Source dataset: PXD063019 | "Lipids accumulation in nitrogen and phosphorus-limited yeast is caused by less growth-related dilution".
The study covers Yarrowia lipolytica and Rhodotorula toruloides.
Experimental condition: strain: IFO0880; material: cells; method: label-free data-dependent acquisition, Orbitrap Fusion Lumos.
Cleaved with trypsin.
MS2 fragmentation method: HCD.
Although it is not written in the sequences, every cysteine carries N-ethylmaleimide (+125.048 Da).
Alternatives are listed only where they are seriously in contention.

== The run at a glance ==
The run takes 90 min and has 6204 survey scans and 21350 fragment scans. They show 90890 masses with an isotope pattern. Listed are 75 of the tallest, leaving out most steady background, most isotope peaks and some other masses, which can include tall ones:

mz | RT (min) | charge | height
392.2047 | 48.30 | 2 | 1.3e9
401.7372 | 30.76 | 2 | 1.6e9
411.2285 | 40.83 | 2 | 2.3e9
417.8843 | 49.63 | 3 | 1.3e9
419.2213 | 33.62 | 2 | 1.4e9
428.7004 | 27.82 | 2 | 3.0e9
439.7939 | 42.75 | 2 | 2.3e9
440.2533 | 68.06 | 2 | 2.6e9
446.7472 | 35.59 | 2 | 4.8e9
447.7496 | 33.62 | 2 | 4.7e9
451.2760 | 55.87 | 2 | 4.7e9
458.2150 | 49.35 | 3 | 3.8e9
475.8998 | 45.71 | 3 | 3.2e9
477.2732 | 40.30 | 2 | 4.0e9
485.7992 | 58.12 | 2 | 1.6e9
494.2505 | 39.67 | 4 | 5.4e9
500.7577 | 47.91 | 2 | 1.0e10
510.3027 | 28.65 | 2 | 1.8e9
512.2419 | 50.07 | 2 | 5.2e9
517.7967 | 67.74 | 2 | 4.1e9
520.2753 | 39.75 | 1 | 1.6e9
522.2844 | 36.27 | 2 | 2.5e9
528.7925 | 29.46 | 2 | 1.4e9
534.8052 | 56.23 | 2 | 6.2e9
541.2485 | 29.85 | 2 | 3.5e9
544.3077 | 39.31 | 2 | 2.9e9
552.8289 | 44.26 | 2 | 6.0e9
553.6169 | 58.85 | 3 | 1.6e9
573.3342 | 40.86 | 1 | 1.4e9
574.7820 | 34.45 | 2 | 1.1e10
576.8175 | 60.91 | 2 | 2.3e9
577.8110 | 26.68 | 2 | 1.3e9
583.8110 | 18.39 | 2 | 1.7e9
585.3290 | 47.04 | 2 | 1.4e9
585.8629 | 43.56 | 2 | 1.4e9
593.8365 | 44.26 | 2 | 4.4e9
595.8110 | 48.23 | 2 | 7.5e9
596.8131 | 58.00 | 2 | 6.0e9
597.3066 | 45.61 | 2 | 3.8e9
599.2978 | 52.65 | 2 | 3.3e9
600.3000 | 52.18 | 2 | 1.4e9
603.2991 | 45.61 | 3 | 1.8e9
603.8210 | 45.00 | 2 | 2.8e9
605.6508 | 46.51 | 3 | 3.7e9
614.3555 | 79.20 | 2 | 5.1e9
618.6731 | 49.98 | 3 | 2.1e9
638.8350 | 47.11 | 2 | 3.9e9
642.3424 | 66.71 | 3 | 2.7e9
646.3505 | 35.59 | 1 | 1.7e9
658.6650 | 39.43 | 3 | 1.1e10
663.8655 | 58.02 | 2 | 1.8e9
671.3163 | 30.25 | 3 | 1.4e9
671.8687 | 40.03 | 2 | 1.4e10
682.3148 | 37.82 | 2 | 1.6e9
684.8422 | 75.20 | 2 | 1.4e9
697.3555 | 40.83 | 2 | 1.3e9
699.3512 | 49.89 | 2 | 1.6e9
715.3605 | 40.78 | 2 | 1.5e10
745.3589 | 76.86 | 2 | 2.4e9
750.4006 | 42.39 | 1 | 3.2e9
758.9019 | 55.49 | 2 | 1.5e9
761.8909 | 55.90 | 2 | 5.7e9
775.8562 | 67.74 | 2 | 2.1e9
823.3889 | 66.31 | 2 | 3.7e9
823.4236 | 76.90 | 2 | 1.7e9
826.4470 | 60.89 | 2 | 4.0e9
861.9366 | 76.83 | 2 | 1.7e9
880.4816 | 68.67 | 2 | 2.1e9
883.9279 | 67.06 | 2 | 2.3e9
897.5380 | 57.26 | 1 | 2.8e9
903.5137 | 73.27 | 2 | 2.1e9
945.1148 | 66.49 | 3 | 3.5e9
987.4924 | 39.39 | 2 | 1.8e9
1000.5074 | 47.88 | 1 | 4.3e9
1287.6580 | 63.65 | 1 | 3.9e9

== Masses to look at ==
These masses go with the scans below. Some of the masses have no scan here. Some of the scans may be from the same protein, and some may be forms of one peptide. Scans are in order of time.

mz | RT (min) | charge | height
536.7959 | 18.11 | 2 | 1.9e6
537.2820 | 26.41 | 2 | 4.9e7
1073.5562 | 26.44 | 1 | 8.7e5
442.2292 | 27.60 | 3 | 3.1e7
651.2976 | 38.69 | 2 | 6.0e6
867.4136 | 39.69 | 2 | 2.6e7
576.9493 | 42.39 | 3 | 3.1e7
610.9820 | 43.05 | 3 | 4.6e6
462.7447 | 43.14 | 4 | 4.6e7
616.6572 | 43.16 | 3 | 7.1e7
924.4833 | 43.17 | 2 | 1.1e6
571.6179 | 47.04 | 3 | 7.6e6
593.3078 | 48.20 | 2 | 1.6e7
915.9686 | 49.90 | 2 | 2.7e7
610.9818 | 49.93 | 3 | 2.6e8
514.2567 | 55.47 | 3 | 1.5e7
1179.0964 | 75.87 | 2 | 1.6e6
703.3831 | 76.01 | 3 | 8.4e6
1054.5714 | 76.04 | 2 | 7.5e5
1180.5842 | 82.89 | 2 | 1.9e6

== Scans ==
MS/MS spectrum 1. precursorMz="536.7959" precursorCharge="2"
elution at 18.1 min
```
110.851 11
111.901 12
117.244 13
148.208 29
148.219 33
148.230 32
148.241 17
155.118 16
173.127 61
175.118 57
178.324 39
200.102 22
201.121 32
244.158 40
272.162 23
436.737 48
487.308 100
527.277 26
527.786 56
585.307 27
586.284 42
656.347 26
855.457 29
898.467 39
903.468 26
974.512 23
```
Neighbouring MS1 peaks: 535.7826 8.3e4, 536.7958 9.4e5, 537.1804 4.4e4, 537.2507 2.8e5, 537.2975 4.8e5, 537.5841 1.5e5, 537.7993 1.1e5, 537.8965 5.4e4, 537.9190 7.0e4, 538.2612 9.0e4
Putative peptide: no peptide assigned

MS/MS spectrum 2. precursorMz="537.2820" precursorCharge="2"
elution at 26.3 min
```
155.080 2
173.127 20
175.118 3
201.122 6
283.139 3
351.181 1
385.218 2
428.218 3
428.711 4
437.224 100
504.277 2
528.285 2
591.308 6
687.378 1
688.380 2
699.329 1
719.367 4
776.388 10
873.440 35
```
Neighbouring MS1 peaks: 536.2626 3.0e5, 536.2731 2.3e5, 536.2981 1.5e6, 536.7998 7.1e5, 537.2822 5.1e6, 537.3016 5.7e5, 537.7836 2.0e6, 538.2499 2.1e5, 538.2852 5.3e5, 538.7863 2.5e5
Putative peptide: TVPGQSTIDR [99%]
From: mannose-1-phosphate guanylyltransferase (FGENESH: predicted gene_6.417, A0A061AYE4)
Ions assigned:
```
155.080 2 <internal PG>
173.127 20 <a(2)>
175.118 3 <y(1)>
201.122 6 <b(2)>
283.139 3 <internal PGQ>
351.181 1 <y(6)-H2O^2+>
385.218 2 <y(3)-H2O>
428.218 3 <y(8)-H2O^2+>
428.711 4 <y(8)-NH3^2+>
437.224 100 <y(8)^2+>
504.277 2 <y(4)>
528.285 2 <?>
591.308 6 <y(5)>
687.378 1 <?>
688.380 2 <?>
699.329 1 <?>
719.367 4 <y(6)>
776.388 10 <y(7)>
873.440 35 <y(8)>
```

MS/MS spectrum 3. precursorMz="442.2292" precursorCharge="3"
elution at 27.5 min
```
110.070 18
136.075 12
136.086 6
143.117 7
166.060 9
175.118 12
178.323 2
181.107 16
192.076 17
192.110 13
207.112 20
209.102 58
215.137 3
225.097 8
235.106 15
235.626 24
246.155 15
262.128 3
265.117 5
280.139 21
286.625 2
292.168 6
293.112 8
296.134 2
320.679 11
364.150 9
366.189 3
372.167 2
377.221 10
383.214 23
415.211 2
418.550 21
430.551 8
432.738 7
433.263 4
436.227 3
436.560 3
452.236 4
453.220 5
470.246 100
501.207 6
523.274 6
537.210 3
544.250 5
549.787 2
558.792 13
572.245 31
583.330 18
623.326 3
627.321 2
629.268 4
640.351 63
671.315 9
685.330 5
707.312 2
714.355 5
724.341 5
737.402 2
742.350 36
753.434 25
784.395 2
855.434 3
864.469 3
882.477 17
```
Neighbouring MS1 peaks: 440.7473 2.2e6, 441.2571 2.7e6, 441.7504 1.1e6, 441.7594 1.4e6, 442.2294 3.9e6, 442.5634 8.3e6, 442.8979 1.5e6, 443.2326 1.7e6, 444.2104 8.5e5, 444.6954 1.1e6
Putative peptide: AHAYELGISHAR [99%]
From: Lon protease homolog (FGENESH: predicted gene_13.160, A0A0K3CLE1)
Ions assigned:
```
110.070 18 <Imm-H>
136.075 12 <Imm-Y>
136.086 6 <?>
143.117 7 <?>
166.060 9 <?>
175.118 12 <y(1)>
178.323 2 <?>
181.107 16 <a(2)>
192.076 17 <?>
192.110 13 <y(3)^2+>
207.112 20 <internal AY-CO>
209.102 58 <b(2)>
215.137 3 <?>
225.097 8 <internal SH>
235.106 15 <internal AY>
235.626 24 <y(4)^2+>
246.155 15 <y(2)>
262.128 3 <b(3)-H2O>
265.117 5 <internal YE-CO>
280.139 21 <b(3)>
286.625 2 <b(5)^2+>
292.168 6 <y(5)^2+>
293.112 8 <internal YE>
296.134 2 <internal SHA>
320.679 11 <y(6)^2+>
364.150 9 <internal AYE>
366.189 3 <y(3)-NH3>
372.167 2 <internal HAY>
377.221 10 <y(7)^2+>
383.214 23 <y(3)>
415.211 2 <?>
418.550 21 <y(11)^3+>
430.551 8 <?>
432.738 7 <y(8)-H2O^2+>
433.263 4 <?>
436.227 3 <parent-H2O^3+>
436.560 3 <parent-H2O^3+ M+1>
452.236 4 <y(4)-H2O>
453.220 5 <y(4)-NH3>
470.246 100 <y(4)>
501.207 6 <internal HAYE>
523.274 6 <y(9)^2+>
537.210 3 <?>
544.250 5 <a(5)>
549.787 2 <y(10)-H2O^2+>
558.792 13 <y(10)^2+>
572.245 31 <b(5)>
583.330 18 <y(5)>
623.326 3 <y(6)-NH3>
627.321 2 <y(11)^2+>
629.268 4 <?>
640.351 63 <y(6)>
671.315 9 <?>
685.330 5 <b(6)>
707.312 2 <?>
714.355 5 <a(7)>
724.341 5 <b(7)-H2O>
737.402 2 <?>
742.350 36 <b(7)>
753.434 25 <y(7)>
784.395 2 <?>
855.434 3 <b(8)>
864.469 3 <y(8)-H2O>
882.477 17 <y(8)>
```

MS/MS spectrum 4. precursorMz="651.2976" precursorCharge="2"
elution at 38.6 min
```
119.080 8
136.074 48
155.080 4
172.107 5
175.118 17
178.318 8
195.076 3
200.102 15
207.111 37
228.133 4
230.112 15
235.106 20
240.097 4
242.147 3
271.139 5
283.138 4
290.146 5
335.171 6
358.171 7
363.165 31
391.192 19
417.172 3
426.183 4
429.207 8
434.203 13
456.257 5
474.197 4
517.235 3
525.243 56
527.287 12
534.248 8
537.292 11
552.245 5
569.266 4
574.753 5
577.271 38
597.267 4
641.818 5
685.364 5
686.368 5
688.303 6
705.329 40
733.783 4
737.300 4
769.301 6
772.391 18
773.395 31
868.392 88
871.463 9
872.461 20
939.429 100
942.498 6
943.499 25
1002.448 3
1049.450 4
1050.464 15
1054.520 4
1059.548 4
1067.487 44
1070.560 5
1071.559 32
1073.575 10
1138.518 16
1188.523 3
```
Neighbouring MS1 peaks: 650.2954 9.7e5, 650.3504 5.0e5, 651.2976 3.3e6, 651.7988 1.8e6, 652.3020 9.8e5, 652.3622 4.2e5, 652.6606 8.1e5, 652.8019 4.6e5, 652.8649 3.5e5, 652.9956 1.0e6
Putative peptide: YAQAYQWTDR [99%]
From: BY PROTMAP: gi|472584913|gb|EMS22488.1| fungal specific transcription factor [Rhodosporidium toruloides NP11] gi|647400951|emb|CDR46826.1| RHTO0S13e02300g1_1 [Rhodosporidium toruloides] (FGENESH: predicted gene_16.152, A0A0K3CRX2)
Ions assigned:
```
119.080 8 <?>
136.074 48 <Imm-Y>
155.080 4 <?>
172.107 5 <internal AQ-CO>
175.118 17 <y(1)>
178.318 8 <?>
195.076 3 <?>
200.102 15 <internal AQ>
207.111 37 <a(2)>
228.133 4 <?>
230.112 15 <?>
235.106 20 <b(2)>
240.097 4 <?>
242.147 3 <?>
271.139 5 <internal AQA>
283.138 4 <?>
290.146 5 <y(2)>
335.171 6 <a(3)>
358.171 7 <?>
363.165 31 <b(3)>
391.192 19 <y(3)>
417.172 3 <b(4)-NH3>
426.183 4 <y(6)-NH3^2+>
429.207 8 <?>
434.203 13 <b(4)>
456.257 5 <?>
474.197 4 <?>
517.235 3 <?>
525.243 56 <y(8)-H2O^2+>
527.287 12 <?>
534.248 8 <y(8)^2+>
537.292 11 <?>
552.245 5 <?>
569.266 4 <a(5)>
574.753 5 <?>
577.271 38 <y(4)>
597.267 4 <b(5)>
641.818 5 <?>
685.364 5 <?>
686.368 5 <?>
688.303 6 <y(5)-NH3>
705.329 40 <y(5)>
733.783 4 <?>
737.300 4 <?>
769.301 6 <?>
772.391 18 <?>
773.395 31 <?>
868.392 88 <y(6)>
871.463 9 <?>
872.461 20 <?>
939.429 100 <y(7)>
942.498 6 <?>
943.499 25 <?>
1002.448 3 <?>
1049.450 4 <?>
1050.464 15 <y(8)-NH3>
1054.520 4 <?>
1059.548 4 <?>
1067.487 44 <y(8)>
1070.560 5 <?>
1071.559 32 <?>
1073.575 10 <?>
1138.518 16 <y(9)>
1188.523 3 <?>
```

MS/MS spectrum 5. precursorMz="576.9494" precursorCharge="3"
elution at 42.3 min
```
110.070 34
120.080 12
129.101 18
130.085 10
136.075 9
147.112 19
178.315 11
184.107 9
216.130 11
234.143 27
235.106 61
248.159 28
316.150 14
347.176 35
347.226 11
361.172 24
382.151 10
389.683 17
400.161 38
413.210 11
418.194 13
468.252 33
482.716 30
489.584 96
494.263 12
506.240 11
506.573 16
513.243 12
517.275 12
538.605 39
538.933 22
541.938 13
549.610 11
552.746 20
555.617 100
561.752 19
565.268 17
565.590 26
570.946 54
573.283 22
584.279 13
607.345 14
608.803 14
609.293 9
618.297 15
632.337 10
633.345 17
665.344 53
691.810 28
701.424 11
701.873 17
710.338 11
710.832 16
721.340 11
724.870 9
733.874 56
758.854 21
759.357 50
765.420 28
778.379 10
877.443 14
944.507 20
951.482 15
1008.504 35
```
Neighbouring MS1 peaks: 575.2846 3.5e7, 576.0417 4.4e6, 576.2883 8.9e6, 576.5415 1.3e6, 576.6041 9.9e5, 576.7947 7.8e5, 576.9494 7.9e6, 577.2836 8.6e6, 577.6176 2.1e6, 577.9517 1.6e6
Putative peptide: DFHLAHGGEGTIM[Oxidation]VTK [99%]
From: mannose-1-phosphate guanylyltransferase (FGENESH: predicted gene_6.417, A0A061AYE4)
Ions assigned:
```
110.070 34 <Imm-H>
120.080 12 <Imm-F>
129.101 18 <y(1)-H2O>
130.085 10 <y(1)-NH3>
136.075 9 <?>
147.112 19 <y(1)>
178.315 11 <?>
184.107 9 <?>
216.130 11 <?>
234.143 27 <?>
235.106 61 <a(2)>
248.159 28 <y(2)>
316.150 14 <?>
347.176 35 <?>
347.226 11 <y(3)>
361.172 24 <b(6)^2+>
382.151 10 <b(3)-H2O>
389.683 17 <b(7)^2+>
400.161 38 <b(3)>
413.210 11 <?>
418.194 13 <b(8)^2+>
468.252 33 <?>
482.716 30 <b(9)^2+>
489.584 96 <y(14)^3+>
494.263 12 <y(4)>
506.240 11 <?>
506.573 16 <?>
513.243 12 <b(4)>
517.275 12 <?>
538.605 39 <y(15)^3+>
538.933 22 <?>
541.938 13 <?>
549.610 11 <?>
552.746 20 <b(11)-H2O^2+>
555.617 100 <parent-CH4SO^3+>
561.752 19 <b(11)^2+>
565.268 17 <?>
565.590 26 <?>
570.946 54 <parent-H2O^3+>
573.283 22 <y(11)^2+>
584.279 13 <b(5)>
607.345 14 <y(5)>
608.803 14 <y(12)^2+>
609.293 9 <b(12)-H2O^2+>
618.297 15 <b(12)^2+>
632.337 10 <?>
633.345 17 <y(13)-CH4SO^2+>
665.344 53 <y(13)^2+>
691.810 28 <b(13)^2+>
701.424 11 <?>
701.873 17 <y(14)-CH4SO^2+>
710.338 11 <?>
710.832 16 <?>
721.340 11 <b(6)>
724.870 9 <y(14)-H2O^2+>
733.874 56 <y(14)^2+>
758.854 21 <?>
759.357 50 <?>
765.420 28 <y(7)>
778.379 10 <?>
877.443 14 <y(8)-NH3>
944.507 20 <y(10)-CH4SO>
951.482 15 <y(9)>
1008.504 35 <y(10)>
```

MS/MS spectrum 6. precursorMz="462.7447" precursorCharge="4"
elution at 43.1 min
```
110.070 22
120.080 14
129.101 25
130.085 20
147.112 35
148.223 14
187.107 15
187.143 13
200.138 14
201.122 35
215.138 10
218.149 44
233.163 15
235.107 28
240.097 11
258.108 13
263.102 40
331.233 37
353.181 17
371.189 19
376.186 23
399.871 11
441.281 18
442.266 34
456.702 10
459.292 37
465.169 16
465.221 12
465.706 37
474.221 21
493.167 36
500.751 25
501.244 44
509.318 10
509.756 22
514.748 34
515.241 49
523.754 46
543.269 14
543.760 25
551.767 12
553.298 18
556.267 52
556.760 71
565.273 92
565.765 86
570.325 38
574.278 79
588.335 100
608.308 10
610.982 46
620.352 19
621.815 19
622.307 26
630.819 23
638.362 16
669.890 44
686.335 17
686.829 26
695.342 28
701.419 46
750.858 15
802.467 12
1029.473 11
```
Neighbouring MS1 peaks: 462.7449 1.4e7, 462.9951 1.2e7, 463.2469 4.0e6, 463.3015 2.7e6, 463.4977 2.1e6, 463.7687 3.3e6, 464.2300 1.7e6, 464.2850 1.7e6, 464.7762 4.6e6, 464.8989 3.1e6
Putative peptide: QDEHPRPSVTLEQLAK [99%]
From: Thiolase, N-terminal domain-domain containing protein (AAT19DRAFT_8885, A0A2T0AIH1)
Ions assigned:
```
110.070 22 <Imm-H>
120.080 14 <?>
129.101 25 <y(1)-H2O>
130.085 20 <y(1)-NH3>
147.112 35 <y(1)>
148.223 14 <?>
187.107 15 <internal SV>
187.143 13 <internal TL-CO>
200.138 14 <y(2)-H2O>
201.122 35 <y(2)-NH3>
215.138 10 <internal TL>
218.149 44 <y(2)>
233.163 15 <?>
235.107 28 <?>
240.097 11 <internal EQ-H2O>
258.108 13 <internal EQ>
263.102 40 <?>
331.233 37 <y(3)>
353.181 17 <internal LEQ-H2O>
371.189 19 <internal LEQ>
376.186 23 <?>
399.871 11 <?>
441.281 18 <y(4)-H2O>
442.266 34 <y(4)-NH3>
456.702 10 <?>
459.292 37 <y(4)>
465.169 16 <?>
465.221 12 <?>
465.706 37 <b(8)-NH3^2+>
474.221 21 <b(8)^2+>
493.167 36 <b(4)-NH3>
500.751 25 <?>
501.244 44 <?>
509.318 10 <?>
509.756 22 <?>
514.748 34 <b(9)-H2O^2+>
515.241 49 <b(9)-NH3^2+>
523.754 46 <b(9)^2+>
543.269 14 <?>
543.760 25 <?>
551.767 12 <?>
553.298 18 <?>
556.267 52 <?>
556.760 71 <?>
565.273 92 <b(10)-H2O^2+>
565.765 86 <b(10)-NH3^2+>
570.325 38 <y(5)-H2O>
574.278 79 <b(10)^2+>
588.335 100 <y(5)>
608.308 10 <?>
610.982 46 <?>
620.352 19 <?>
621.815 19 <b(11)-H2O^2+>
622.307 26 <b(11)-NH3^2+>
630.819 23 <b(11)^2+>
638.362 16 <internal PRPSVT>
669.890 44 <y(12)^2+>
686.335 17 <b(12)-H2O^2+>
686.829 26 <b(12)-NH3^2+>
695.342 28 <b(12)^2+>
701.419 46 <y(6)>
750.858 15 <b(13)-NH3^2+>
802.467 12 <y(7)>
1029.473 11 <b(9)-NH3>
```

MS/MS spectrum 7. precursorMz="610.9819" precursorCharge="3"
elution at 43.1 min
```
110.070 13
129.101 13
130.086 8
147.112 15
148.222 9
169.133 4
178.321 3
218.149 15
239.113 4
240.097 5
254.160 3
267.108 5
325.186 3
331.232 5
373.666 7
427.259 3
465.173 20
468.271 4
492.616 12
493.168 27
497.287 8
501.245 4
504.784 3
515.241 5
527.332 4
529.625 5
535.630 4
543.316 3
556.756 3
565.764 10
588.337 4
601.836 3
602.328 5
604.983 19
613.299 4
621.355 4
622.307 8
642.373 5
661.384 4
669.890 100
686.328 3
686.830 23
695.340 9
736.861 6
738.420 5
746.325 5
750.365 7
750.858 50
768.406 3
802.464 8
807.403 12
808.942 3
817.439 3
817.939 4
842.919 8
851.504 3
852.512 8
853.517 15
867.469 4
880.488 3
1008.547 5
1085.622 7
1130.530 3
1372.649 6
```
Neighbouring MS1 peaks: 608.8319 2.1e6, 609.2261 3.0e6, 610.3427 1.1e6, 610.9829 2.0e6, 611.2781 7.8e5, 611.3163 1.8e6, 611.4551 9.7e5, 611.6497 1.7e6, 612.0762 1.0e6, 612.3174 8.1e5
Against scan 6, this peptide measures about 17.03 Da lighter. The peaks in common include scan 6's y(1), y(2), y(3), y(5), y(7) and y(12)^2+. Shifted by that mass, divided by the ion's charge: that scan's b(9)^2+ to 515.241, b(10)^2+ to 565.764, b(11)^2+ to 622.307, b(12)^2+ to 686.830.
Putative peptide: [Gln->pyro-Glu]-QDEHPRPSVTLEQLAK [99%]
From: Thiolase, N-terminal domain-domain containing protein (AAT19DRAFT_8885, A0A2T0AIH1)
Ions assigned:
```
110.070 13 <Imm-H>
129.101 13 <y(1)-H2O>
130.086 8 <y(1)-NH3>
147.112 15 <y(1)>
148.222 9 <?>
169.133 4 <?>
178.321 3 <?>
218.149 15 <y(2)>
239.113 4 <internal EH-CO>
240.097 5 <?>
254.160 3 <internal PR>
267.108 5 <internal EH>
325.186 3 <?>
331.232 5 <y(3)>
373.666 7 <b(6)^2+>
427.259 3 <?>
465.173 20 <a(4)>
468.271 4 <?>
492.616 12 <y(13)^3+>
493.168 27 <b(4)>
497.287 8 <?>
501.245 4 <?>
504.784 3 <?>
515.241 5 <b(9)^2+>
527.332 4 <?>
529.625 5 <?>
535.630 4 <y(14)^3+>
543.316 3 <y(10)^2+>
556.756 3 <b(10)-H2O^2+>
565.764 10 <b(10)^2+>
588.337 4 <y(5)>
601.836 3 <?>
602.328 5 <?>
604.983 19 <parent-H2O^3+>
613.299 4 <b(11)-H2O^2+>
621.355 4 <y(11)^2+>
622.307 8 <b(11)^2+>
642.373 5 <?>
661.384 4 <y(12)-NH3^2+>
669.890 100 <y(12)^2+>
686.328 3 <?>
686.830 23 <b(12)^2+>
695.340 9 <?>
736.861 6 <?>
738.420 5 <y(13)^2+>
746.325 5 <b(6)>
750.365 7 <?>
750.858 50 <b(13)^2+>
768.406 3 <?>
802.464 8 <y(7)>
807.403 12 <b(14)^2+>
808.942 3 <?>
817.439 3 <?>
817.939 4 <?>
842.919 8 <b(15)^2+>
851.504 3 <?>
852.512 8 <?>
853.517 15 <?>
867.469 4 <?>
880.488 3 <?>
1008.547 5 <?>
1085.622 7 <y(10)>
1130.530 3 <b(10)>
1372.649 6 <b(12)>
```

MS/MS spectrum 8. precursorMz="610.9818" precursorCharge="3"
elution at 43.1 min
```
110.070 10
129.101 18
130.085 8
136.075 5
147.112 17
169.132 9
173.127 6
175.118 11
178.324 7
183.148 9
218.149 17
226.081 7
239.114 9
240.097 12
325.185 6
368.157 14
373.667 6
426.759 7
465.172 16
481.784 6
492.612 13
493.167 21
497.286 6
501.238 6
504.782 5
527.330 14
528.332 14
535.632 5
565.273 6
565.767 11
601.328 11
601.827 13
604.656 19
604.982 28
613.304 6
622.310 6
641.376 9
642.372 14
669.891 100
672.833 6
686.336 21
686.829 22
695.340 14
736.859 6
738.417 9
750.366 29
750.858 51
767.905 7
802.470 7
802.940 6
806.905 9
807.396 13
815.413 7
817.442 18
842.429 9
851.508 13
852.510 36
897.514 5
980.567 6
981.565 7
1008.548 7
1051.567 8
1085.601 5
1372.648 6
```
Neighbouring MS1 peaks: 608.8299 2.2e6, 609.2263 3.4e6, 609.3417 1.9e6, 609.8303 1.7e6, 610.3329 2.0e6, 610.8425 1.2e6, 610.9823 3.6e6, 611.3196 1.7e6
The same precursor as scan 7 and at about the same time. The peaks in common include scan 7's y(1), y(2), y(7), y(10), y(12)^2+, y(13)^2+, y(13)^3+ and y(14)^3+.
Putative peptide: [Gln->pyro-Glu]-QDEHPRPSVTLEQLAK [99%]
From: Thiolase, N-terminal domain-domain containing protein (AAT19DRAFT_8885, A0A2T0AIH1)
Ions assigned:
```
110.070 10 <Imm-H>
129.101 18 <y(1)-H2O>
130.085 8 <y(1)-NH3>
136.075 5 <?>
147.112 17 <y(1)>
169.132 9 <?>
173.127 6 <?>
175.118 11 <?>
178.324 7 <?>
183.148 9 <?>
218.149 17 <y(2)>
226.081 7 <?>
239.114 9 <?>
240.097 12 <?>
325.185 6 <?>
368.157 14 <?>
373.667 6 <b(6)^2+>
426.759 7 <?>
465.172 16 <a(4)>
481.784 6 <?>
492.612 13 <y(13)^3+>
493.167 21 <b(4)>
497.286 6 <?>
501.238 6 <?>
504.782 5 <?>
527.330 14 <?>
528.332 14 <?>
535.632 5 <y(14)^3+>
565.273 6 <?>
565.767 11 <b(10)^2+>
601.328 11 <?>
601.827 13 <?>
604.656 19 <?>
604.982 28 <parent-H2O^3+>
613.304 6 <b(11)-H2O^2+>
622.310 6 <b(11)^2+>
641.376 9 <?>
642.372 14 <?>
669.891 100 <y(12)^2+>
672.833 6 <?>
686.336 21 <?>
686.829 22 <b(12)^2+>
695.340 14 <?>
736.859 6 <?>
738.417 9 <y(13)^2+>
750.366 29 <?>
750.858 51 <b(13)^2+>
767.905 7 <?>
802.470 7 <y(7)>
802.940 6 <y(14)^2+>
806.905 9 <?>
807.396 13 <b(14)^2+>
815.413 7 <?>
817.442 18 <?>
842.429 9 <?>
851.508 13 <?>
852.510 36 <?>
897.514 5 <?>
980.567 6 <?>
981.565 7 <?>
1008.548 7 <?>
1051.567 8 <?>
1085.601 5 <y(10)>
1372.648 6 <b(12)>
```

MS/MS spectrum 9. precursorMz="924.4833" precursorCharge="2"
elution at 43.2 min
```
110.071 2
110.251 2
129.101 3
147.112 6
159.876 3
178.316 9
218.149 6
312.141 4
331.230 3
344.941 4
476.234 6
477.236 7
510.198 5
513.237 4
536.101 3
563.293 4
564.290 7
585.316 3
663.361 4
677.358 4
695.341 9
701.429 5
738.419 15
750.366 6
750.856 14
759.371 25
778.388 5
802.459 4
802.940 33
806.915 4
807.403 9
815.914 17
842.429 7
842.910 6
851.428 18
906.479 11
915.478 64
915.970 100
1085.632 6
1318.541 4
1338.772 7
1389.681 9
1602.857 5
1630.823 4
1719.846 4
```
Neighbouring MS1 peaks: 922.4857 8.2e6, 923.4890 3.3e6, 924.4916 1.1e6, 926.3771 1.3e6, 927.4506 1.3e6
The same neutral mass as scan 6, in a different charge state and at about the same time. Shared peaks include scan 6's b(12)^2+, y(1), y(2), y(3), y(6) and y(7).
Putative peptide: QDEHPRPSVTLEQLAK [99%]
From: Thiolase, N-terminal domain-domain containing protein (AAT19DRAFT_8885, A0A2T0AIH1)
Ions assigned:
```
110.071 2 <Imm-H>
110.251 2 <?>
129.101 3 <y(1)-H2O>
147.112 6 <y(1)>
159.876 3 <?>
178.316 9 <?>
218.149 6 <y(2)>
312.141 4 <?>
331.230 3 <y(3)>
344.941 4 <?>
476.234 6 <?>
477.236 7 <?>
510.198 5 <b(4)>
513.237 4 <?>
536.101 3 <?>
563.293 4 <?>
564.290 7 <?>
585.316 3 <?>
663.361 4 <?>
677.358 4 <?>
695.341 9 <b(12)^2+>
701.429 5 <y(6)>
738.419 15 <y(13)^2+>
750.366 6 <b(13)-H2O^2+>
750.856 14 <b(13)-NH3^2+>
759.371 25 <b(13)^2+>
778.388 5 <?>
802.459 4 <y(7)>
802.940 33 <y(14)^2+>
806.915 4 <b(14)-H2O^2+>
807.403 9 <b(14)-NH3^2+>
815.914 17 <b(14)^2+>
842.429 7 <b(15)-H2O^2+>
842.910 6 <b(15)-NH3^2+>
851.428 18 <b(15)^2+>
906.479 11 <?>
915.478 64 <parent-H2O^2+>
915.970 100 <parent-NH3^2+>
1085.632 6 <y(10)>
1318.541 4 <?>
1338.772 7 <y(12)>
1389.681 9 <b(12)>
1602.857 5 <?>
1630.823 4 <b(14)>
1719.846 4 <?>
```

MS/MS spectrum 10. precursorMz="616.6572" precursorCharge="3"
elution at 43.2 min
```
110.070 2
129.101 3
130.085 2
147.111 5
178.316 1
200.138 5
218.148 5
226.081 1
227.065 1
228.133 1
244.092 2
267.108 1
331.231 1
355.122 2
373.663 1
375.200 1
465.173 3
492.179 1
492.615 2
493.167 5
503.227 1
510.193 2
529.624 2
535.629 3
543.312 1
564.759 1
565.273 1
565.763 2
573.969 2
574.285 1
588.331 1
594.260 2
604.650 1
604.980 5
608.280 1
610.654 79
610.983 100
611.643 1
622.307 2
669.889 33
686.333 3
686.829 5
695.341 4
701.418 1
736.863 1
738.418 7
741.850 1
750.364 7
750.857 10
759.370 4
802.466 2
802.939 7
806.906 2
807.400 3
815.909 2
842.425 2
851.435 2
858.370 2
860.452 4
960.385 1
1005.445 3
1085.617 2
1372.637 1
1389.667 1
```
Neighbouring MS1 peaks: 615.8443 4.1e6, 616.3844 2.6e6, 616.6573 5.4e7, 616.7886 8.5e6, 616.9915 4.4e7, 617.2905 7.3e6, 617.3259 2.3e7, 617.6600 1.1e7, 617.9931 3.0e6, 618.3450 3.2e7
Same neutral mass as scan 6, at another charge and at about the same time. Shared peaks include scan 6's b(12)^2+, y(1), y(2), y(3), y(5), y(6), y(7) and y(12)^2+.
Putative peptide: QDEHPRPSVTLEQLAK [99%]
From: Thiolase, N-terminal domain-domain containing protein (AAT19DRAFT_8885, A0A2T0AIH1)
Ions assigned:
```
110.070 2 <Imm-H>
129.101 3 <y(1)-H2O>
130.085 2 <y(1)-NH3>
147.111 5 <y(1)>
178.316 1 <?>
200.138 5 <y(2)-H2O>
218.148 5 <y(2)>
226.081 1 <b(2)-H2O>
227.065 1 <b(2)-NH3>
228.133 1 <?>
244.092 2 <b(2)>
267.108 1 <internal EH>
331.231 1 <y(3)>
355.122 2 <b(3)-H2O>
373.663 1 <b(6)-NH3^2+>
375.200 1 <?>
465.173 3 <?>
492.179 1 <b(4)-H2O>
492.615 2 <y(13)^3+>
493.167 5 <b(4)-NH3>
503.227 1 <?>
510.193 2 <b(4)>
529.624 2 <?>
535.629 3 <y(14)^3+>
543.312 1 <y(10)^2+>
564.759 1 <?>
565.273 1 <b(10)-H2O^2+>
565.763 2 <b(10)-NH3^2+>
573.969 2 <y(15)^3+>
574.285 1 <?>
588.331 1 <y(5)>
594.260 2 <?>
604.650 1 <?>
604.980 5 <?>
608.280 1 <?>
610.654 79 <parent-H2O^3+>
610.983 100 <parent-NH3^3+>
611.643 1 <?>
622.307 2 <b(11)-NH3^2+>
669.889 33 <y(12)^2+>
686.333 3 <b(12)-H2O^2+>
686.829 5 <b(12)-NH3^2+>
695.341 4 <b(12)^2+>
701.418 1 <y(6)>
736.863 1 <?>
738.418 7 <y(13)^2+>
741.850 1 <?>
750.364 7 <b(13)-H2O^2+>
750.857 10 <b(13)-NH3^2+>
759.370 4 <b(13)^2+>
802.466 2 <y(7)>
802.939 7 <y(14)^2+>
806.906 2 <b(14)-H2O^2+>
807.400 3 <b(14)-NH3^2+>
815.909 2 <b(14)^2+>
842.425 2 <b(15)-H2O^2+>
851.435 2 <b(15)^2+>
858.370 2 <?>
860.452 4 <y(15)^2+>
960.385 1 <?>
1005.445 3 <?>
1085.617 2 <y(10)>
1372.637 1 <b(12)-NH3>
1389.667 1 <b(12)>
```

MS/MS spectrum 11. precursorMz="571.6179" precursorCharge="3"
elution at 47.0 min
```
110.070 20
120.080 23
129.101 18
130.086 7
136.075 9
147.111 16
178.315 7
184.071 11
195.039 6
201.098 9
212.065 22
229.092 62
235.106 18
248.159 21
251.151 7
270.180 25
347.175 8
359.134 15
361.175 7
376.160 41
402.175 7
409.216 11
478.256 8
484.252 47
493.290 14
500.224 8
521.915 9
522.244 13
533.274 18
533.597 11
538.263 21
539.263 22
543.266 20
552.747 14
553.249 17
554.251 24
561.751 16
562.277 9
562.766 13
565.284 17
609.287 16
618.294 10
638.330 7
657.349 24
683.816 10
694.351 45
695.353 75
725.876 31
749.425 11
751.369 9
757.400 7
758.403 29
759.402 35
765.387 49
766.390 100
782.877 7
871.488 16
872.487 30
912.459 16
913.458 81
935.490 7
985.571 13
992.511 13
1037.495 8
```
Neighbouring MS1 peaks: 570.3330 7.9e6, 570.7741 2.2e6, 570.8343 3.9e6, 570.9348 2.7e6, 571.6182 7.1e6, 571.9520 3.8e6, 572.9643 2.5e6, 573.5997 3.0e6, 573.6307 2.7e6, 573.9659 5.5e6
Relative to scan 5, the neutral mass is about 15.99 Da lighter. Recurring here: that scan's b(6)^2+, b(11)^2+, b(12)^2+, y(1) and y(2). Shifted by that mass, divided by the ion's charge: scan 5's b(13)^2+ to 683.816, y(7) to 749.425, y(9) to 935.490, y(10) to 992.511, y(11)^2+ to 565.284.
Putative peptide: DFHLAHGGEGTIMVTK [99%]
From: mannose-1-phosphate guanylyltransferase (FGENESH: predicted gene_6.417, A0A061AYE4)
Ions assigned:
```
110.070 20 <Imm-H>
120.080 23 <Imm-F>
129.101 18 <y(1)-H2O>
130.086 7 <y(1)-NH3>
136.075 9 <?>
147.111 16 <y(1)>
178.315 7 <?>
184.071 11 <?>
195.039 6 <?>
201.098 9 <?>
212.065 22 <?>
229.092 62 <?>
235.106 18 <a(2)>
248.159 21 <y(2)>
251.151 7 <?>
270.180 25 <?>
347.175 8 <?>
359.134 15 <?>
361.175 7 <b(6)^2+>
376.160 41 <?>
402.175 7 <?>
409.216 11 <?>
478.256 8 <?>
484.252 47 <y(14)^3+>
493.290 14 <?>
500.224 8 <?>
521.915 9 <?>
522.244 13 <?>
533.274 18 <y(15)^3+>
533.597 11 <?>
538.263 21 <?>
539.263 22 <?>
543.266 20 <?>
552.747 14 <b(11)-H2O^2+>
553.249 17 <b(11)-H2O^2+ M+1>
554.251 24 <?>
561.751 16 <b(11)^2+>
562.277 9 <?>
562.766 13 <?>
565.284 17 <y(11)^2+>
609.287 16 <b(12)-H2O^2+>
618.294 10 <b(12)^2+>
638.330 7 <?>
657.349 24 <y(13)^2+>
683.816 10 <b(13)^2+>
694.351 45 <?>
695.353 75 <?>
725.876 31 <y(14)^2+>
749.425 11 <y(7)>
751.369 9 <?>
757.400 7 <?>
758.403 29 <?>
759.402 35 <?>
765.387 49 <?>
766.390 100 <?>
782.877 7 <?>
871.488 16 <?>
872.487 30 <?>
912.459 16 <?>
913.458 81 <?>
935.490 7 <y(9)>
985.571 13 <?>
992.511 13 <y(10)>
1037.495 8 <?>
```
Probable second peptide in the scan: NNFAGVESFR/2 at m/z 570.77, with b(2) 229.092, b(3) 376.160, y(3) 409.216, y(4) 538.263, y(6) 694.351, y(7) 765.387, y(8) 912.459

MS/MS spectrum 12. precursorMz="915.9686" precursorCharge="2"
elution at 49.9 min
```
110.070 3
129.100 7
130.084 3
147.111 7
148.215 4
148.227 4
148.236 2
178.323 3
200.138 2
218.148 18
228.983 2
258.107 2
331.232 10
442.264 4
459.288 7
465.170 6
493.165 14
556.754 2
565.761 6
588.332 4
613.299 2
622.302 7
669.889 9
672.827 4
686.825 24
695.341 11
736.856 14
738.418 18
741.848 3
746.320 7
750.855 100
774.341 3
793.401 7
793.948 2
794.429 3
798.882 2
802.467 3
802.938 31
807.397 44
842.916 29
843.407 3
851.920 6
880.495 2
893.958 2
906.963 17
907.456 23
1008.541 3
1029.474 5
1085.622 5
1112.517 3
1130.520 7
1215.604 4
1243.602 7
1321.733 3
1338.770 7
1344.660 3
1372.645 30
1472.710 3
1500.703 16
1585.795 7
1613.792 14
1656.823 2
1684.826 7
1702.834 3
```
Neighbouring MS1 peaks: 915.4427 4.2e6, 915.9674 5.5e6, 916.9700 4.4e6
Same neutral mass as scan 8, in a different charge state, but 7 min later. Recurring here: that scan's b(14)^2+, y(1), y(2), y(7), y(10), y(12)^2+, y(13)^2+ and y(14)^2+.
Putative peptide: [Gln->pyro-Glu]-QDEHPRPSVTLEQLAK [99%]
From: Thiolase, N-terminal domain-domain containing protein (AAT19DRAFT_8885, A0A2T0AIH1)
Ions assigned:
```
110.070 3 <Imm-H>
129.100 7 <y(1)-H2O>
130.084 3 <y(1)-NH3>
147.111 7 <y(1)>
148.215 4 <?>
148.227 4 <?>
148.236 2 <?>
178.323 3 <?>
200.138 2 <y(2)-H2O>
218.148 18 <y(2)>
228.983 2 <?>
258.107 2 <internal EQ>
331.232 10 <y(3)>
442.264 4 <y(4)-NH3>
459.288 7 <y(4)>
465.170 6 <a(4)>
493.165 14 <b(4)>
556.754 2 <b(10)-H2O^2+>
565.761 6 <b(10)^2+>
588.332 4 <y(5)>
613.299 2 <b(11)-H2O^2+>
622.302 7 <b(11)^2+>
669.889 9 <y(12)^2+>
672.827 4 <?>
686.825 24 <b(12)^2+>
695.341 11 <?>
736.856 14 <?>
738.418 18 <y(13)^2+>
741.848 3 <b(13)-H2O^2+>
746.320 7 <b(6)>
750.855 100 <b(13)^2+>
774.341 3 <?>
793.401 7 <?>
793.948 2 <?>
794.429 3 <y(14)-NH3^2+>
798.882 2 <b(14)-NH3^2+>
802.467 3 <y(7)>
802.938 31 <y(14)^2+>
807.397 44 <b(14)^2+>
842.916 29 <b(15)^2+>
843.407 3 <?>
851.920 6 <?>
880.495 2 <?>
893.958 2 <?>
906.963 17 <parent-H2O^2+>
907.456 23 <parent-NH3^2+>
1008.541 3 <?>
1029.474 5 <b(9)>
1085.622 5 <y(10)>
1112.517 3 <b(10)-H2O>
1130.520 7 <b(10)>
1215.604 4 <a(11)>
1243.602 7 <b(11)>
1321.733 3 <y(12)-NH3>
1338.770 7 <y(12)>
1344.660 3 <?>
1372.645 30 <b(12)>
1472.710 3 <a(13)>
1500.703 16 <b(13)>
1585.795 7 <a(14)>
1613.792 14 <b(14)>
1656.823 2 <a(15)>
1684.826 7 <b(15)>
1702.834 3 <?>
```

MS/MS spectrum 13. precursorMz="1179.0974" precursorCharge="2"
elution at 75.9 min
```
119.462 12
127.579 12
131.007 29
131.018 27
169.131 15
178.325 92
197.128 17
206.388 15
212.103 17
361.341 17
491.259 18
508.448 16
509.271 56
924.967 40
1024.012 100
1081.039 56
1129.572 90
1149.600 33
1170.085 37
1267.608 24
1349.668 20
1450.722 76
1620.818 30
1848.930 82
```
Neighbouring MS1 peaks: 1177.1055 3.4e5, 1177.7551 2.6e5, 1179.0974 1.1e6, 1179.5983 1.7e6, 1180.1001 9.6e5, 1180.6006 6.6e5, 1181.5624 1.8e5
Putative peptide: VPNPTPMGITAENLANQYGITR [90%]
From: Thiolase, N-terminal domain-domain containing protein (AAT19DRAFT_8885, A0A2T0AIH1)
Ions assigned:
```
119.462 12 <?>
127.579 12 <?>
131.007 29 <?>
131.018 27 <?>
169.131 15 <a(2)>
178.325 92 <?>
197.128 17 <b(2)>
206.388 15 <?>
212.103 17 <internal PN>
361.341 17 <?>
491.259 18 <b(5)-H2O>
508.448 16 <?>
509.271 56 <b(5)>
924.967 40 <y(17)^2+>
1024.012 100 <y(19)^2+>
1081.039 56 <y(20)^2+>
1129.572 90 <y(21)^2+>
1149.600 33 <y(10)>
1170.085 37 <parent-H2O^2+>
1267.608 24 <?>
1349.668 20 <y(12)>
1450.722 76 <y(13)>
1620.818 30 <b(16)>
1848.930 82 <y(17)>
```

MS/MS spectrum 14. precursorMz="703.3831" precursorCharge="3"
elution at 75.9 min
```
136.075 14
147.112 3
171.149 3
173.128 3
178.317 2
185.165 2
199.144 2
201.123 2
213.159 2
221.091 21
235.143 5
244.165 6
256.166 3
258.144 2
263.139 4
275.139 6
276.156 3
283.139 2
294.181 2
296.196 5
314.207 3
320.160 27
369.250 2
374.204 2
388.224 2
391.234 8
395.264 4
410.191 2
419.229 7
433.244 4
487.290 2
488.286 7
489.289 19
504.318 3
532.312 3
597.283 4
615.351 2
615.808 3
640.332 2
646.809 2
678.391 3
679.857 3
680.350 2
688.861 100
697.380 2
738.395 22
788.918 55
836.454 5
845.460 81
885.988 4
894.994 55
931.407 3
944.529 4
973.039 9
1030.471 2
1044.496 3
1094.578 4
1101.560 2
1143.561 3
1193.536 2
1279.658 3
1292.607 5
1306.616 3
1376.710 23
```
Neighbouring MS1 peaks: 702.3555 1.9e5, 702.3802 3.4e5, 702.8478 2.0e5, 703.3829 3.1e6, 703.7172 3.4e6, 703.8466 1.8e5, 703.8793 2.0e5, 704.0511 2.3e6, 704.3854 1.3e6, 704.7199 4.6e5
Putative peptide: YGVVLTVPGQSTIDRFVEK [99%]
From: mannose-1-phosphate guanylyltransferase (FGENESH: predicted gene_6.417, A0A061AYE4)
Ions assigned:
```
136.075 14 <Imm-Y>
147.112 3 <y(1)>
171.149 3 <internal VV-CO>
173.128 3 <internal TV-CO>
178.317 2 <?>
185.165 2 <internal VL-CO>
199.144 2 <internal VV>
201.123 2 <internal TV>
213.159 2 <internal VL>
221.091 21 <b(2)>
235.143 5 <?>
244.165 6 <?>
256.166 3 <internal GVV>
258.144 2 <y(2)-H2O>
263.139 4 <?>
275.139 6 <?>
276.156 3 <y(2)>
283.139 2 <internal PGQ>
294.181 2 <?>
296.196 5 <internal VLT-H2O>
314.207 3 <internal VLT>
320.160 27 <b(3)>
369.250 2 <internal GVVL>
374.204 2 <?>
388.224 2 <?>
391.234 8 <a(4)>
395.264 4 <?>
410.191 2 <?>
419.229 7 <b(4)>
433.244 4 <?>
487.290 2 <?>
488.286 7 <?>
489.289 19 <?>
504.318 3 <a(5)>
532.312 3 <b(5)>
597.283 4 <?>
615.351 2 <b(6)-H2O>
615.808 3 <?>
640.332 2 <y(11)^2+>
646.809 2 <?>
678.391 3 <y(5)>
679.857 3 <y(12)-H2O^2+>
680.350 2 <y(12)-NH3^2+>
688.861 100 <y(12)^2+>
697.380 2 <parent-H2O^3+>
738.395 22 <y(13)^2+>
788.918 55 <y(14)^2+>
836.454 5 <y(15)-H2O^2+>
845.460 81 <y(15)^2+>
885.988 4 <y(16)-H2O^2+>
894.994 55 <y(16)^2+>
931.407 3 <?>
944.529 4 <y(17)^2+>
973.039 9 <y(18)^2+>
1030.471 2 <?>
1044.496 3 <?>
1094.578 4 <y(9)>
1101.560 2 <?>
1143.561 3 <?>
1193.536 2 <?>
1279.658 3 <y(11)>
1292.607 5 <?>
1306.616 3 <?>
1376.710 23 <y(12)>
```

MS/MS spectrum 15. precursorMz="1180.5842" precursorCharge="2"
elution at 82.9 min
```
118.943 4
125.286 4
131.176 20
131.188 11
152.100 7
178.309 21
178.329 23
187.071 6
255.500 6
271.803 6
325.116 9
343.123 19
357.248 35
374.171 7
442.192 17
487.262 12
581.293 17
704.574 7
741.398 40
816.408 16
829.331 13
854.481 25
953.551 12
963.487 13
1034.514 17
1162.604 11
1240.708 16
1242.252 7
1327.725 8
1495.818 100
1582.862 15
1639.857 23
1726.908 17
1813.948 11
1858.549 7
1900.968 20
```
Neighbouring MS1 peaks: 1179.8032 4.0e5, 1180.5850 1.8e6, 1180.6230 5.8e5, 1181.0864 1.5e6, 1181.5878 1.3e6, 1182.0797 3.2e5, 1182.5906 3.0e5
Putative peptide: DASSVSSSGSPASSSLVIGCVPLK [99%]
From: Lon protease homolog (FGENESH: predicted gene_13.160, A0A0K3CLE1)
Ions assigned:
```
118.943 4 <?>
125.286 4 <?>
131.176 20 <?>
131.188 11 <?>
152.100 7 <?>
178.309 21 <?>
178.329 23 <?>
187.071 6 <b(2)>
255.500 6 <?>
271.803 6 <?>
325.116 9 <?>
343.123 19 <b(4)-H2O>
357.248 35 <y(3)>
374.171 7 <?>
442.192 17 <b(5)-H2O>
487.262 12 <?>
581.293 17 <?>
704.574 7 <?>
741.398 40 <y(6)>
816.408 16 <?>
829.331 13 <?>
854.481 25 <y(7)>
953.551 12 <y(8)>
963.487 13 <?>
1034.514 17 <?>
1162.604 11 <?>
1240.708 16 <y(11)>
1242.252 7 <?>
1327.725 8 <y(12)>
1495.818 100 <y(14)>
1582.862 15 <y(15)>
1639.857 23 <y(16)>
1726.908 17 <y(17)>
1813.948 11 <y(18)>
1858.549 7 <?>
1900.968 20 <y(19)>
```

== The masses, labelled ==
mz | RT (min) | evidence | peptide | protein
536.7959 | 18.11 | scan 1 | unknown | -
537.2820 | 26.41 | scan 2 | TVPGQSTIDR | mannose-1-phosphate guanylyltransferase (A0A061AYE4)
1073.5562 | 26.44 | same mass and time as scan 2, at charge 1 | TVPGQSTIDR | mannose-1-phosphate guanylyltransferase (A0A061AYE4)
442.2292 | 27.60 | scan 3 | AHAYELGISHAR | Lon protease homolog (A0A0K3CLE1)
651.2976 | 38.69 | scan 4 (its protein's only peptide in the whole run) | YAQAYQWTDR | BY PROTMAP: gi|472584913|gb|EMS22488.1| fungal specific transcription factor [Rhodosporidium toruloides NP11] gi|647400951|emb|CDR46826.1| RHTO0S13e02300g1_1 [Rhodosporidium toruloides] (A0A0K3CRX2) (rests on one peptide)
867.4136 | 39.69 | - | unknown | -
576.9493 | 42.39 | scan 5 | DFHLAHGGEGTIM[Oxidation]VTK | mannose-1-phosphate guanylyltransferase (A0A061AYE4)
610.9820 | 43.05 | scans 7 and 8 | [Gln->pyro-Glu]-QDEHPRPSVTLEQLAK | Thiolase, N-terminal domain-domain containing protein (A0A2T0AIH1)
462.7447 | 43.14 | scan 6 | QDEHPRPSVTLEQLAK | Thiolase, N-terminal domain-domain containing protein (A0A2T0AIH1)
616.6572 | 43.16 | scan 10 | QDEHPRPSVTLEQLAK | Thiolase, N-terminal domain-domain containing protein (A0A2T0AIH1)
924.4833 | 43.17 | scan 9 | QDEHPRPSVTLEQLAK | Thiolase, N-terminal domain-domain containing protein (A0A2T0AIH1)
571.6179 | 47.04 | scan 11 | DFHLAHGGEGTIMVTK | mannose-1-phosphate guanylyltransferase (A0A061AYE4)
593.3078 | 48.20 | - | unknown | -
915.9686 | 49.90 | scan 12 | [Gln->pyro-Glu]-QDEHPRPSVTLEQLAK | Thiolase, N-terminal domain-domain containing protein (A0A2T0AIH1)
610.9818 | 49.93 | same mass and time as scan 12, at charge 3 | [Gln->pyro-Glu]-QDEHPRPSVTLEQLAK | Thiolase, N-terminal domain-domain containing protein (A0A2T0AIH1)
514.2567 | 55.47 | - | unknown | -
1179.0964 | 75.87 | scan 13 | VPNPTPMGITAENLANQYGITR | Thiolase, N-terminal domain-domain containing protein (A0A2T0AIH1)
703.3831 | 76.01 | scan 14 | YGVVLTVPGQSTIDRFVEK | mannose-1-phosphate guanylyltransferase (A0A061AYE4)
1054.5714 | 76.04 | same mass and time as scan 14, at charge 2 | YGVVLTVPGQSTIDRFVEK | mannose-1-phosphate guanylyltransferase (A0A061AYE4)
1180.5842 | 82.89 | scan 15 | DASSVSSSGSPASSSLVIGCVPLK | Lon protease homolog (A0A0K3CLE1)

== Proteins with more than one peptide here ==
- Scans 2, 5, 11 and 14: 3 peptides of mannose-1-phosphate guanylyltransferase (FGENESH: predicted gene_6.417, A0A061AYE4). These scans cover residues 126-141 and 148-166 of its 368 residues.
- Scans 3 and 15: 2 peptides of Lon protease homolog (FGENESH: predicted gene_13.160, A0A0K3CLE1). These scans cover residues 45-68 and 854-865 of its 1011 residues.
- Scans 6, 7, 8, 9, 10, 12 and 13: 2 peptides of Thiolase, N-terminal domain-domain containing protein (AAT19DRAFT_8885, A0A2T0AIH1). These scans cover residues 153-174 and 220-235 of its 397 residues.